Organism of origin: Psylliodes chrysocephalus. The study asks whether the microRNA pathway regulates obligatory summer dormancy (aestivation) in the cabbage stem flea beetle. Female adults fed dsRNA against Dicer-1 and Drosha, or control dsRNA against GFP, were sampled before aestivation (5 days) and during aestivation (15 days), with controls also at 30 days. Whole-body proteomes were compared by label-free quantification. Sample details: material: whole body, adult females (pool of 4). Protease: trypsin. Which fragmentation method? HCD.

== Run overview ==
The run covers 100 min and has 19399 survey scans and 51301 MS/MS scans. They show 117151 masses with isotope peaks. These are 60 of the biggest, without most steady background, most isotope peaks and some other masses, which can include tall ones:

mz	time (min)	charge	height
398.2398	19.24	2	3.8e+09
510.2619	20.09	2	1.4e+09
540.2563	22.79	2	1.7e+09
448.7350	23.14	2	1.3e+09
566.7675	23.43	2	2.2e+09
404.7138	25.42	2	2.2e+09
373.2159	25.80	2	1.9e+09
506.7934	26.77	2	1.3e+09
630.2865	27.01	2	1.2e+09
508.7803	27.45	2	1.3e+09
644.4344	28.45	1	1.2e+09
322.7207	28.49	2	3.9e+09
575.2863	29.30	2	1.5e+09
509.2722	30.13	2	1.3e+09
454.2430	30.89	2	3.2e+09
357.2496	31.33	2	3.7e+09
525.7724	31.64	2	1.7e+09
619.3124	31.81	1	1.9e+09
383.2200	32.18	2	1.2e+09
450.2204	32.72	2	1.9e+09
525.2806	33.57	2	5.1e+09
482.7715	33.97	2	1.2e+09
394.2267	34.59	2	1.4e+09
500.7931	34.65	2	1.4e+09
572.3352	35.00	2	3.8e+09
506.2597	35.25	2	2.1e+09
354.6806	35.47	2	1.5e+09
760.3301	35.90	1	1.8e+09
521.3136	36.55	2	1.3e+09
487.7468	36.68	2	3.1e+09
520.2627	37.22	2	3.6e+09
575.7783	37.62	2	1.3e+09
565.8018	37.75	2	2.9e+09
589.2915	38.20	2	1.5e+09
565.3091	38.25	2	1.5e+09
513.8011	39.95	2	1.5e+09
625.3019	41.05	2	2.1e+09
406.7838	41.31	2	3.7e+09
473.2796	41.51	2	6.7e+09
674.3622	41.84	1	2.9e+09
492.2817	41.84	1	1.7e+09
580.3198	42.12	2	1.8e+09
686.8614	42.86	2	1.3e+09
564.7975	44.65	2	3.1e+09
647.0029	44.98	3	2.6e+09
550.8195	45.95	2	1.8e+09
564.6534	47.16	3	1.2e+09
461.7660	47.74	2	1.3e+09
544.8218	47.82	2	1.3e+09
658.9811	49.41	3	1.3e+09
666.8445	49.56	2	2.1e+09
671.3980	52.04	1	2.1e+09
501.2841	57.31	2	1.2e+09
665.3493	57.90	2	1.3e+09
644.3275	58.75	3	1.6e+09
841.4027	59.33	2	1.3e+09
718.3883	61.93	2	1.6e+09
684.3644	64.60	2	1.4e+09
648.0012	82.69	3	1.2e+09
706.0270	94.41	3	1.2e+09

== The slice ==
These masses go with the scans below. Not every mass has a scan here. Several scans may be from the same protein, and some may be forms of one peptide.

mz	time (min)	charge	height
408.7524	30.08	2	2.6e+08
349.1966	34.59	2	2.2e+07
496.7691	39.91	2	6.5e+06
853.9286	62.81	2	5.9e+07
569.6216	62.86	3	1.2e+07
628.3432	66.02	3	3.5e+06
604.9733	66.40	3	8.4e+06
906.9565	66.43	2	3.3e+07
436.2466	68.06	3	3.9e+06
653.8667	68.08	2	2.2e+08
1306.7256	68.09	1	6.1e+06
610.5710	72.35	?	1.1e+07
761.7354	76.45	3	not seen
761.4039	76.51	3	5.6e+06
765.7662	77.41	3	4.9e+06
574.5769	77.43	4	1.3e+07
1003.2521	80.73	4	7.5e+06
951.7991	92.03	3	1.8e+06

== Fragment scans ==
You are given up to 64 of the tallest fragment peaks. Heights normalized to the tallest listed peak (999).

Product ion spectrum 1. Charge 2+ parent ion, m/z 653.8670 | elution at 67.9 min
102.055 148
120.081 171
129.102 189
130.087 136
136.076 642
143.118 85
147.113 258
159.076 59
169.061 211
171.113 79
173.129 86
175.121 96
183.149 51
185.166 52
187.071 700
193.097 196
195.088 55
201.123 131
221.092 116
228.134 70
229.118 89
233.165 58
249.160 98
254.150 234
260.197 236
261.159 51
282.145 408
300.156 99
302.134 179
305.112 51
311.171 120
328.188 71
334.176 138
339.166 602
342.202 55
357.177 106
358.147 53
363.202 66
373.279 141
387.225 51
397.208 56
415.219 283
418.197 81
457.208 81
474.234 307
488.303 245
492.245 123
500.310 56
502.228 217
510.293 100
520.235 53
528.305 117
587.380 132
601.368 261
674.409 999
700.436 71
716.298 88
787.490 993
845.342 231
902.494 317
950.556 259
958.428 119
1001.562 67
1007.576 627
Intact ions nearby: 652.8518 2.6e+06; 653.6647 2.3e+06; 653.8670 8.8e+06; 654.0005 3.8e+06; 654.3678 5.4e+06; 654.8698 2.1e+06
Explained peaks: y1 +K (147.113), y2 +L (260.197), y3 +L (373.279), y4 +D (488.303), y5 +V (587.380), y6 +S (674.409), y7 +I (787.490), y8 +Y (950.556), y9 +G (1007.576), b2 +EG (187.071), b3 +L (300.156), b4 +G (357.177), b5 +Y (520.235), y1-H2O (129.102), y1-NH3 (130.087), b2-H2O (169.061), b3-H2O (282.145), b4-H2O (339.166), b5-H2O (502.228), a1 (102.055), a2 (159.076), a5 (492.245), internal-GL-CO (143.118), internal-GL (171.113), internal-IS-CO (173.129), internal-GY-CO (193.097), internal-IS (201.123), internal-GY (221.092), internal-GLG (228.134), internal-DL (229.118), internal-SVD (302.134), internal-VDL (328.188), internal-LGY (334.176), internal-DLL (342.202), internal-ISVD (415.219), Y immonium (136.076)
Peptide matches:
#1 EGLGYISVDLLK | confident, 99%
From: EF-hand domain-containing protein (PSYICH_LOCUS10773, A0A9P0D503)

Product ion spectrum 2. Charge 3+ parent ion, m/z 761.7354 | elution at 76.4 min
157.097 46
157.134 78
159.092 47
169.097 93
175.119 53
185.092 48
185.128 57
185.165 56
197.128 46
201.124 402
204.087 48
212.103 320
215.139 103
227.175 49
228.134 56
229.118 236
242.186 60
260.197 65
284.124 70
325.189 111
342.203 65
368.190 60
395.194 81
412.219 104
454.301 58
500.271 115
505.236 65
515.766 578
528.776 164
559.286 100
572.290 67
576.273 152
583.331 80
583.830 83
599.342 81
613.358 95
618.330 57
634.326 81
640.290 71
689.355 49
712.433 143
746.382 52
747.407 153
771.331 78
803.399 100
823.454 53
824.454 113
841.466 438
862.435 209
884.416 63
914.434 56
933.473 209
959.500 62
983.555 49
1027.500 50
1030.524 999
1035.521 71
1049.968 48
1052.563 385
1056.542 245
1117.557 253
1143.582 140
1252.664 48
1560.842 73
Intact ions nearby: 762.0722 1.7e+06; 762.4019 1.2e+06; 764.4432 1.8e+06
Explained peaks: y2 +IK (260.197), y5 +NEM (634.326), y6 +L (747.407), y7 +D (862.435), y8 +A (933.473), y9 +P (1030.524), y9²⁺ (515.766), y10 +S (1117.557), y10²⁺ (559.286), b2 +DI (229.118), b3 +L (342.203), b5 +KE (599.342), b7 +LE (841.466), b9 +PN (1052.563), b10²⁺ +L (583.331), y2-H2O (242.186), b7-H2O (823.454), b11-NH3²⁺ (618.330), a2 (201.124), internal-SP-CO (157.097), internal-PA (169.097), internal-SP (185.092), internal-PN (212.103), internal-IL (227.175), internal-NL (228.134), internal-PAD (284.124), internal-PNL (325.189), internal-PNLS (412.219), internal-KELE (500.271), internal-PADLNE (640.290), b10²⁺ M+1 (583.830), b7-H2O M+1 (824.454)
Peptide matches:
#1 DILKELEPNLSPADLNEMIK via the M+1 peak | confident, 99%
From: EF-hand domain-containing protein (PSYICH_LOCUS10773, A0A9P0D503)

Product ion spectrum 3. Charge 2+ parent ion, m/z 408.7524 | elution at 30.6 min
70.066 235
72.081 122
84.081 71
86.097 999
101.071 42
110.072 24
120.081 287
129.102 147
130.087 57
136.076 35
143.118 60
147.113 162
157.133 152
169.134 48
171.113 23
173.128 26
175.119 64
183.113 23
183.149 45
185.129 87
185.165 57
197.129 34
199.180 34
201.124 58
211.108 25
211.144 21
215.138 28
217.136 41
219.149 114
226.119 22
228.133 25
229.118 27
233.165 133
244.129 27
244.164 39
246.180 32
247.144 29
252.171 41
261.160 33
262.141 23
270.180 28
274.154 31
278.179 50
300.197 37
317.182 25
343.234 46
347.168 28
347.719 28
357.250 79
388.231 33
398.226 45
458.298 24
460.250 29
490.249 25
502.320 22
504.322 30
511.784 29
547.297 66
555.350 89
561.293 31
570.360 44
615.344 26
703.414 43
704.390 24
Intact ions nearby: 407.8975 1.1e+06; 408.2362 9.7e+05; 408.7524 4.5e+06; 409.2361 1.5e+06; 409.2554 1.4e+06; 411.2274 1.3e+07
Explained peaks: y1 +K (147.113), y2 +V (246.180), y3 +P (343.234), y5 +LN (570.360), b2 +FV (247.144), y1-H2O (129.102), y1-NH3 (130.087), a2 (219.149), internal-PV-CO (169.134), internal-PV (197.129), internal-LN (228.133), P immonium (70.066), V immonium (72.081), K-NH3 immonium (84.081), L/I immonium (86.097), F immonium (120.081)
Peptide matches:
#1 FVLNPVK | likely, 80%
From: Ribosome biogenesis protein BRX1 homolog (PSYICH_LOCUS3896, A0A9P0CGE4), if the peptide is right

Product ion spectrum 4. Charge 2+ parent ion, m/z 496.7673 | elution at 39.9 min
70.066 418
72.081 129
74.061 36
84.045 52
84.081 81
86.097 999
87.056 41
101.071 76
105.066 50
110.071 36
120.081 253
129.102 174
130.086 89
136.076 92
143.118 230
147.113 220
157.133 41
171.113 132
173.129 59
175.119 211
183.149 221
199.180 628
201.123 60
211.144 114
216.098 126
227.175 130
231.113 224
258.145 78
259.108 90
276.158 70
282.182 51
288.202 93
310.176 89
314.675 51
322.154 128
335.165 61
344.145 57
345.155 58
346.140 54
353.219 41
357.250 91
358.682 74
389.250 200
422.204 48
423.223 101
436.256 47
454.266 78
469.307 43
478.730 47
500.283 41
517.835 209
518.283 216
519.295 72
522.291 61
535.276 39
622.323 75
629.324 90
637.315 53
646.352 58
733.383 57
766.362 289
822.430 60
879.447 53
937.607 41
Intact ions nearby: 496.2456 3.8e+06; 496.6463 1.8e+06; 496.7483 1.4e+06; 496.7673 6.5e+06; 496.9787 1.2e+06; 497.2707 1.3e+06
Explained peaks: y1 +K (147.113), y2 +E (276.158), y3 +F (423.223), y4 +V (522.291), y5 +D (637.315), y6 +E (766.362), y7 +I (879.447), b2 +LI (227.175), y1-H2O (129.102), y1-NH3 (130.086), y2-H2O (258.145), a2 (199.180), internal-EDV (344.145), V immonium (72.081), E-H2O immonium (84.045), K-NH3 immonium (84.081), L/I immonium (86.097), F immonium (120.081)
Peptide matches:
#1 LIEDVFEK | confident, 99%
From: Serine hydrolase domain-containing protein (PSYICH_LOCUS11955, A0A9P0D576)

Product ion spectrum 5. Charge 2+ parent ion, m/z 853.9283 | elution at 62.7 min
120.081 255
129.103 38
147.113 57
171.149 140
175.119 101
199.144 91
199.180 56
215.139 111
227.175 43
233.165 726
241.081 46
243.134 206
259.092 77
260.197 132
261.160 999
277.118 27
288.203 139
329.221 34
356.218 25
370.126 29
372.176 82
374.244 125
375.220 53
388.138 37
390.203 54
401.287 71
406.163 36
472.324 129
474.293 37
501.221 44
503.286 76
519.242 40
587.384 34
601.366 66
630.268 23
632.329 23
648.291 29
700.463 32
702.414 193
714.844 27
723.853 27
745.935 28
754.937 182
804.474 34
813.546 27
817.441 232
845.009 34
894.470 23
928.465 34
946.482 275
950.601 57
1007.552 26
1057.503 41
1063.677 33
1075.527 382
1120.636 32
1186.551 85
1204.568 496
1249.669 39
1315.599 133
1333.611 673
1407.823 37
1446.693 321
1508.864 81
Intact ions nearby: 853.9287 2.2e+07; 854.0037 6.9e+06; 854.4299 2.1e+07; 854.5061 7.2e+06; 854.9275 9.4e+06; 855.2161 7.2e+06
Explained peaks: y1 +R (175.119), y2 +L (288.203), y3 +I (401.287), y4 +A (472.324), y5 +E (601.366), y6 +T (702.414), y7 +D (817.441), y8 +E (946.482), y9 +E (1075.527), y10 +E (1204.568), y11 +E (1333.611), y12 +I (1446.693), y12²⁺ (723.853), b2 +FL (261.160), b3 +I (374.244), b4 +E (503.286), b5 +E (632.329), y8-H2O (928.465), y10-H2O (1186.551), y11-H2O (1315.599), y12-H2O²⁺ (714.844), a2 (233.165), internal-LI-CO (199.180), internal-IE-CO (215.139), internal-LI (227.175), internal-EE-H2O (241.081), internal-IE (243.134), internal-EE (259.092), internal-LIE (356.218), internal-EEE-H2O (370.126), internal-IEE (372.176), internal-EEE (388.138), internal-IEEE (501.221), F immonium (120.081)
Peptide matches:
#1 FLIEEEEDTEAILR | confident, 99%
From: EF-hand domain-containing protein (PSYICH_LOCUS10773, A0A9P0D503)

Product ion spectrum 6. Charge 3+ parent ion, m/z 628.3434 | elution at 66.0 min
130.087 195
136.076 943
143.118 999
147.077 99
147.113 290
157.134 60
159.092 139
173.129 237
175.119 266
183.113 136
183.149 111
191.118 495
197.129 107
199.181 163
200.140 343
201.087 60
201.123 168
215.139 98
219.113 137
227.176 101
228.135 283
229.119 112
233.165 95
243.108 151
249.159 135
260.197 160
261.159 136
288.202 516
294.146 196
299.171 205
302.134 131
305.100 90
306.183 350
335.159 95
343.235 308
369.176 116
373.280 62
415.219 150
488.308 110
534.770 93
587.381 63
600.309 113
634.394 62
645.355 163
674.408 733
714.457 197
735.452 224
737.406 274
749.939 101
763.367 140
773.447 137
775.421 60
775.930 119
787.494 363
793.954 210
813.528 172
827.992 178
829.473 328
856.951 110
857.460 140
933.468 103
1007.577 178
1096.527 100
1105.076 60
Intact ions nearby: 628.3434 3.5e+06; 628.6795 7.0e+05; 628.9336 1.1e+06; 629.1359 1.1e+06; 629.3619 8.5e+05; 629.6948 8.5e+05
Relative to scan 1, the neutral mass is about 576.29 Da heavier. Recurring here: that scan's y1, y2, y3, y4, y5, y6, y7 and y9. Shifted by that mass: scan 1's b2 to 763.367 (b6 here), b4 to 933.468 (b8 here), b5 to 1096.527 (b9 here).
Explained peaks: y1 +K (147.113), y2 +L (260.197), y3 +L (373.280), y4 +D (488.308), y5 +V (587.381), y6 +S (674.408), y7 +I (787.494), y9 +GY (1007.577), y14²⁺ (775.421), y15²⁺ +Y (856.951), b6 (763.367), b8 +LG (933.468), b9 +Y (1096.527), y1-NH3 (130.087), y12-NH3²⁺ (645.355), a1 (143.118), a2 (306.183), internal-GLG (228.135), internal-SVD (302.134), internal-ISVD (415.219), Y immonium (136.076), y15²⁺ M+1 (857.460)
Peptide matches:
#1 [+57.0215]-LYDKEGLGYISVDLLK | probable, 85%
From: EF-hand domain-containing protein (PSYICH_LOCUS10773, A0A9P0D503)

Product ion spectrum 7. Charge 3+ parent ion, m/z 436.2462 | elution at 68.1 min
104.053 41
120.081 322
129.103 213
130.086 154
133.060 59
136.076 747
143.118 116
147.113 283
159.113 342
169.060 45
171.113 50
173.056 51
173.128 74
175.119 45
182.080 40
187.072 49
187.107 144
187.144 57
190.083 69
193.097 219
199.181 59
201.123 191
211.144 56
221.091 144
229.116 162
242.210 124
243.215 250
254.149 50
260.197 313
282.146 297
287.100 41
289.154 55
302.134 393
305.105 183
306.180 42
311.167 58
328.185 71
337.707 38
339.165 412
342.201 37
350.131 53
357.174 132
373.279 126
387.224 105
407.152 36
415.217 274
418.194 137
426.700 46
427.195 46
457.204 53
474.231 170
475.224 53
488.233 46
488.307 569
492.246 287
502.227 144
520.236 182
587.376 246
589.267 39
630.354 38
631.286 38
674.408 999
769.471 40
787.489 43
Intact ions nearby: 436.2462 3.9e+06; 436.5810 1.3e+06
The same neutral mass as scan 1, in a different charge state and at about the same time. Shared peaks include scan 1's b5, y1, y2, y3, y4, y5, y6 and y7.
Explained peaks: y1 +K (147.113), y2 +L (260.197), y3 +L (373.279), y3²⁺ (187.144), y4 +D (488.307), y5 +V (587.376), y6 +S (674.408), y6²⁺ (337.707), y7 +I (787.489), b2 +EG (187.072), b4 +LG (357.174), b5 +Y (520.236), y1-H2O (129.103), y1-NH3 (130.086), b2-H2O (169.060), b3-H2O (282.146), b4-H2O (339.165), b5-H2O (502.227), a5 (492.246), internal-GL-CO (143.118), internal-SV-CO (159.113), internal-GL (171.113), internal-IS-CO (173.128), internal-SV (187.107), internal-GY-CO (193.097), internal-IS (201.123), internal-GY (221.091), internal-DL (229.116), internal-SVD (302.134), internal-VDL (328.185), internal-DLL (342.201), internal-ISVD (415.217), Y immonium (136.076)
Peptide matches:
#1 EGLGYISVDLLK | confident, 99%
From: EF-hand domain-containing protein (PSYICH_LOCUS10773, A0A9P0D503)

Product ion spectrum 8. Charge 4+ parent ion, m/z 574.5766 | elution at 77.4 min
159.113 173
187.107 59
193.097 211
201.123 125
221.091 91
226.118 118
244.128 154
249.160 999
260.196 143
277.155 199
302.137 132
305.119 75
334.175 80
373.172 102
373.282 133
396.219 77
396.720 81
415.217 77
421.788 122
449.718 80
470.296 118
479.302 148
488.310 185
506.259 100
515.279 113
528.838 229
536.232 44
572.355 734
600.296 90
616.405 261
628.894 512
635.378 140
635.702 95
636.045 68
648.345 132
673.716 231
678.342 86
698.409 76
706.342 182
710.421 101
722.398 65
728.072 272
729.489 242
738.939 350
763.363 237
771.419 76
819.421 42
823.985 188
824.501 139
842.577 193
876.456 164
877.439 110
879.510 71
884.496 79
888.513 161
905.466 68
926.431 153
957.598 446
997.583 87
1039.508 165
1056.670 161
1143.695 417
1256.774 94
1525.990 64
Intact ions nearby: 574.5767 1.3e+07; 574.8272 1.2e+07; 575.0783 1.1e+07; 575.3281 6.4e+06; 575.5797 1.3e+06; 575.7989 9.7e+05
Against scan 6, this peptide measures about 412.27 Da heavier. Shared peaks include that scan's y2, y3 and y4.
Explained peaks: y2 +LK (260.196), y3 +I (373.282), y4 +D (488.310), y5 +K (616.405), y6 +L (729.489), y7 +L (842.577), y7²⁺ (421.788), y8 +D (957.598), y8²⁺ (479.302), y9 +V (1056.670), y9²⁺ (528.838), y10 +S (1143.695), y10²⁺ (572.355), y11 +I (1256.774), y11²⁺ (628.894), y12²⁺ +Y (710.421), y13²⁺ +G (738.939), y15²⁺ +GL (823.985), y16²⁺ +E (888.513), y17³⁺ +K (635.378), y18³⁺ +D (673.716), y19³⁺ +Y (728.072), b2 +LY (277.155), b6 (706.342), b7 +L (819.421), b8 +G (876.456), b9 +Y (1039.508), y4-H2O (470.296), y16-H2O²⁺ (879.510), a2 (249.160), a6 (678.342), internal-SV-CO (159.113), internal-SV (187.107), internal-GY-CO (193.097), internal-IS (201.123), internal-GY (221.091), internal-DK (244.128), internal-SVD (302.137), internal-LGY (334.175), internal-DKE (373.172), internal-ISVD (415.217), internal-YDKE (536.232)
Peptide matches:
#1 LYDKEGLGYISVDLLKDILK | confident, 99%
From: EF-hand domain-containing protein (PSYICH_LOCUS10773, A0A9P0D503)

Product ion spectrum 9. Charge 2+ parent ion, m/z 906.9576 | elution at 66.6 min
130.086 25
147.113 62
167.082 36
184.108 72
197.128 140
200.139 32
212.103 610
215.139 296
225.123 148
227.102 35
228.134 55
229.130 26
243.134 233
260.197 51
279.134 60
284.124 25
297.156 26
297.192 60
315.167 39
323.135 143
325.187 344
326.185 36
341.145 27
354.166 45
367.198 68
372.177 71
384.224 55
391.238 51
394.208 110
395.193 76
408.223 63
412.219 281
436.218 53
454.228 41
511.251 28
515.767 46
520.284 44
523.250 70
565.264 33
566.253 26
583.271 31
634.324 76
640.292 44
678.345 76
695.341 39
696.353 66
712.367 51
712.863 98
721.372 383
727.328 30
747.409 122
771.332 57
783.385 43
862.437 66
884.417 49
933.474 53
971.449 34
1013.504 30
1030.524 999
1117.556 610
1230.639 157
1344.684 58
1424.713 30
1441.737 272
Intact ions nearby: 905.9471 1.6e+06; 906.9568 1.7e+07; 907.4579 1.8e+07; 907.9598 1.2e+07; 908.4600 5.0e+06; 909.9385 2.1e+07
Explained peaks: y1 +K (147.113), y2 +I (260.197), y3 +M (391.238), y4 +E (520.284), y5 +N (634.324), y6 +L (747.409), y7 +D (862.437), y8 +A (933.474), y9 +P (1030.524), y9²⁺ (515.767), y10 +S (1117.556), y11 +L (1230.639), y12 +N (1344.684), y13 +P (1441.737), y13²⁺ (721.372), b2 +EL (243.134), b3 +E (372.177), b5 +PN (583.271), b6 +L (696.353), b7 +S (783.385), y1-NH3 (130.086), y9-NH3 (1013.504), y13-NH3 (1424.713), y13-H2O²⁺ (712.367), y13-NH3²⁺ (712.863), b2-H2O (225.123), b3-H2O (354.166), b5-H2O (565.264), b6-H2O (678.345), a2 (215.139), internal-PN-CO (184.108), internal-NL-CO (200.139), internal-PN (212.103), internal-EP (227.102), internal-NL (228.134), internal-PAD (284.124), internal-NLS-H2O (297.156), internal-NLS (315.167), internal-EPN-H2O (323.135), internal-PNL (325.187), internal-EPN (341.145), internal-PNLS (412.219), internal-LEPN (454.228), internal-PADLN (511.251), internal-PADLNE (640.292)
Peptide matches:
#1 ELEPNLSPADLNEMIK | confident, 99%
From: EF-hand domain-containing protein (PSYICH_LOCUS10773, A0A9P0D503)

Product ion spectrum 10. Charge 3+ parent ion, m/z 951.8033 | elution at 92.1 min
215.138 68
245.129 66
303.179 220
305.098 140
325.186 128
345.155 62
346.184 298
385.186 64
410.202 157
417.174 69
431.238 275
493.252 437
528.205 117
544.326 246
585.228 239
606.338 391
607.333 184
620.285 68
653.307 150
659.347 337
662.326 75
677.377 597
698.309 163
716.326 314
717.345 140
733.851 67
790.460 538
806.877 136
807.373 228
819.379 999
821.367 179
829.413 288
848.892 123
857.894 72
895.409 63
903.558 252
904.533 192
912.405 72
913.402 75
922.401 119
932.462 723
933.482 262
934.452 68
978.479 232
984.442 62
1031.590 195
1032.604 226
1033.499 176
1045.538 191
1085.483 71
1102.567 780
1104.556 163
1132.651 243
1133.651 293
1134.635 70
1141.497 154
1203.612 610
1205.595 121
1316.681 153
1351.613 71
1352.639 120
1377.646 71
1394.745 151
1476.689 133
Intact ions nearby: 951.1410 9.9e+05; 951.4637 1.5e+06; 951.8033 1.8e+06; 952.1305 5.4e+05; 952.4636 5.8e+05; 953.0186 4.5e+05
Explained peaks: y2 +QR (303.179), y3 +Q (431.238), y4 +L (544.326), y5 +D (659.347), y6 +C[+57.0215] (819.379), y7 +L (932.462), y8 +L (1045.538), y9 +G (1102.567), y10 +T (1203.612), y11 +L (1316.681), b7 (716.326), b8 +L (829.413), b10 +GF (1033.499), b5-H2O (528.205), b6-H2O (585.228), b7-H2O (698.309), internal-LT (215.138), internal-PF (245.129), internal-GPFD (417.174)
Peptide matches:
#1 EGPFDGILGFSQGAC[+57.0215]LTGLLC[+57.0215]DLQQR via the M+1 peak | probable, 90%
From: Serine hydrolase domain-containing protein (PSYICH_LOCUS11955, A0A9P0D576)

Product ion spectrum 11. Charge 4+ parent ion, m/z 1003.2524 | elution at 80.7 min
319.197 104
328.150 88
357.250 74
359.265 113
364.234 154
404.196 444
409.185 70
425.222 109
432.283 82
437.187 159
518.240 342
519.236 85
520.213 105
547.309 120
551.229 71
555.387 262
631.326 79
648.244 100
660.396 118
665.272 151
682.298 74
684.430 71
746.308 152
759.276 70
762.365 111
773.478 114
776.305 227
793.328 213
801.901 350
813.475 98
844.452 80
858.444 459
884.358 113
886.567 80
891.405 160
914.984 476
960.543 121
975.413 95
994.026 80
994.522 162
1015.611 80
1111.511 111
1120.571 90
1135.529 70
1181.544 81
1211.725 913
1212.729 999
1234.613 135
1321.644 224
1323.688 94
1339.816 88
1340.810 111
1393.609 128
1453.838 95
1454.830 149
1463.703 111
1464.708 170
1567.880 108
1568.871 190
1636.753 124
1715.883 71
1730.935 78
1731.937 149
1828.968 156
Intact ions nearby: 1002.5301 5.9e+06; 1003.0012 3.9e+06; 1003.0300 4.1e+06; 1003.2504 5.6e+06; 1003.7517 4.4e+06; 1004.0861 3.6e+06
Explained peaks: y3 +IVK (359.265), y5 +PV (555.387), y6 +E (684.430), y7 +E (813.475), y8 +F (960.543), y9 +C[+57.0215] (1120.571), y10 +N (1234.613), y11 +S (1321.644), b3 +IHL (364.234), b14²⁺ (801.901), b15 +I (1715.883), b15²⁺ (858.444), b16 +I (1828.968), b16²⁺ (914.984), internal-PTE (328.150)
Peptide matches:
#1 IHLPSLHIFGENDEIIPTEMSEALSNC[+57.0215]FEEPVIVK via the M+2 peak | probable, 90%
From: Serine hydrolase domain-containing protein (PSYICH_LOCUS11955, A0A9P0D576)

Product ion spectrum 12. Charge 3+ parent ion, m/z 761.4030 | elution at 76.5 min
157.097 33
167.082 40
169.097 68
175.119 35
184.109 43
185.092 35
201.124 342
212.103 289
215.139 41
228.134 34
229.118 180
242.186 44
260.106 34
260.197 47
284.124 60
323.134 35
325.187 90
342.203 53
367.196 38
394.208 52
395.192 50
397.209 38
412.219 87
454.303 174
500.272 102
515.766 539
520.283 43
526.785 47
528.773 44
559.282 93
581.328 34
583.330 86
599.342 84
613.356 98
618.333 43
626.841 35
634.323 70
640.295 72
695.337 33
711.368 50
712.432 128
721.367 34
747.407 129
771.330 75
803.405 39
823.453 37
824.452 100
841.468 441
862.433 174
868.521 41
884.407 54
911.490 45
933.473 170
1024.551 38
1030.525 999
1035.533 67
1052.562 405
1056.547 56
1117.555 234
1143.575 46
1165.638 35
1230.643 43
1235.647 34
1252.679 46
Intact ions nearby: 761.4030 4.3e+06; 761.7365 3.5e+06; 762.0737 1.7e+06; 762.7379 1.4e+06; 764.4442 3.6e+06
Against scan 9, the neutral mass is about 469.29 Da heavier. Shared peaks include that scan's y6, y7, y8, y9, y9²⁺, y10, y11 and y13²⁺. Shifted by that mass: that scan's b3 to 841.468 (b7 here), b5 to 1052.562 (b9 here), b6 to 1165.638 (b10 here), b7 to 1252.679 (b11 here).
Explained peaks: y2 +IK (260.197), y4 +EM (520.283), y5 +N (634.323), y6 +L (747.407), y7 +D (862.433), y8 +A (933.473), y9 +P (1030.525), y9²⁺ (515.766), y10 +S (1117.555), y10²⁺ (559.282), y11 +L (1230.643), y13²⁺ +PN (721.367), b2 +DI (229.118), b3 +L (342.203), b5 +KE (599.342), b7 +LE (841.468), b9 +PN (1052.562), b9²⁺ (526.785), b10 +L (1165.638), b10²⁺ (583.330), b11 +S (1252.679), b11²⁺ (626.841), y2-H2O (242.186), b5-H2O (581.328), b7-H2O (823.453), b9-NH3 (1035.533), b11-NH3 (1235.647), b11-NH3²⁺ (618.333), a2 (201.124), internal-SP-CO (157.097), internal-SP-H2O (167.082), internal-PA (169.097), internal-PN-CO (184.109), internal-SP (185.092), internal-PN (212.103), internal-NL (228.134), internal-PAD (284.124), internal-PNL (325.187), internal-PADL (397.209), internal-PNLS (412.219), internal-KELE (500.272), internal-PADLNE (640.295)
Peptide matches:
#1 DILKELEPNLSPADLNEMIK | confident, 99%
From: EF-hand domain-containing protein (PSYICH_LOCUS10773, A0A9P0D503)

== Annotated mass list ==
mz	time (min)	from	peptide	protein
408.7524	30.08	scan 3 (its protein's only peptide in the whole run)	FVLNPVK (uncertain)	Ribosome biogenesis protein BRX1 homolog (A0A9P0CGE4), if the peptide is right (rests on one peptide)
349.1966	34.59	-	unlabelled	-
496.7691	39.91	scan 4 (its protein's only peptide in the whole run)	LIEDVFEK	Serine hydrolase domain-containing protein (A0A9P0D576) (rests on one peptide)
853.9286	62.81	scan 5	FLIEEEEDTEAILR	EF-hand domain-containing protein (A0A9P0D503)
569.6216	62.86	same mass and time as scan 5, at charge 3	FLIEEEEDTEAILR	EF-hand domain-containing protein (A0A9P0D503)
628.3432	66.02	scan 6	[+57.0215]-LYDKEGLGYISVDLLK	EF-hand domain-containing protein (A0A9P0D503)
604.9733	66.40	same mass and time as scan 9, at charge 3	ELEPNLSPADLNEMIK	EF-hand domain-containing protein (A0A9P0D503)
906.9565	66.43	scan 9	ELEPNLSPADLNEMIK	EF-hand domain-containing protein (A0A9P0D503)
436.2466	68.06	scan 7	EGLGYISVDLLK	EF-hand domain-containing protein (A0A9P0D503)
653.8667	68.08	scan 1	EGLGYISVDLLK	EF-hand domain-containing protein (A0A9P0D503)
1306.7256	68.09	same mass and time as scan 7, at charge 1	EGLGYISVDLLK	EF-hand domain-containing protein (A0A9P0D503)
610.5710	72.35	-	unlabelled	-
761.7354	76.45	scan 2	DILKELEPNLSPADLNEMIK via the M+1 peak	EF-hand domain-containing protein (A0A9P0D503)
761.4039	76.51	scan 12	DILKELEPNLSPADLNEMIK	EF-hand domain-containing protein (A0A9P0D503)
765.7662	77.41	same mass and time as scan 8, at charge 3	LYDKEGLGYISVDLLKDILK	EF-hand domain-containing protein (A0A9P0D503)
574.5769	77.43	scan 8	LYDKEGLGYISVDLLKDILK	EF-hand domain-containing protein (A0A9P0D503)
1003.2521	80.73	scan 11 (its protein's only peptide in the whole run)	IHLPSLHIFGENDEIIPTEMSEALSNC[+57.0215]FEEPVIVK via the M+2 peak	Serine hydrolase domain-containing protein (A0A9P0D576) (rests on one peptide)
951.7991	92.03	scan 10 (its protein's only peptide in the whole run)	EGPFDGILGFSQGAC[+57.0215]LTGLLC[+57.0215]DLQQR via the M+1 peak	Serine hydrolase domain-containing protein (A0A9P0D576) (rests on one peptide)

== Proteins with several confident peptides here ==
- Scans 1, 2, 5, 6, 7, 8, 9 and 12: 6 peptides of EF-hand domain-containing protein (PSYICH_LOCUS10773, A0A9P0D503). These scans cover residues 90-103 and 111-146 of its 167 residues.
- Scans 4, 10 and 11: 3 peptides of Serine hydrolase domain-containing protein (PSYICH_LOCUS11955, A0A9P0D576). These scans cover residues 114-147 and 178-212 of its 250 residues.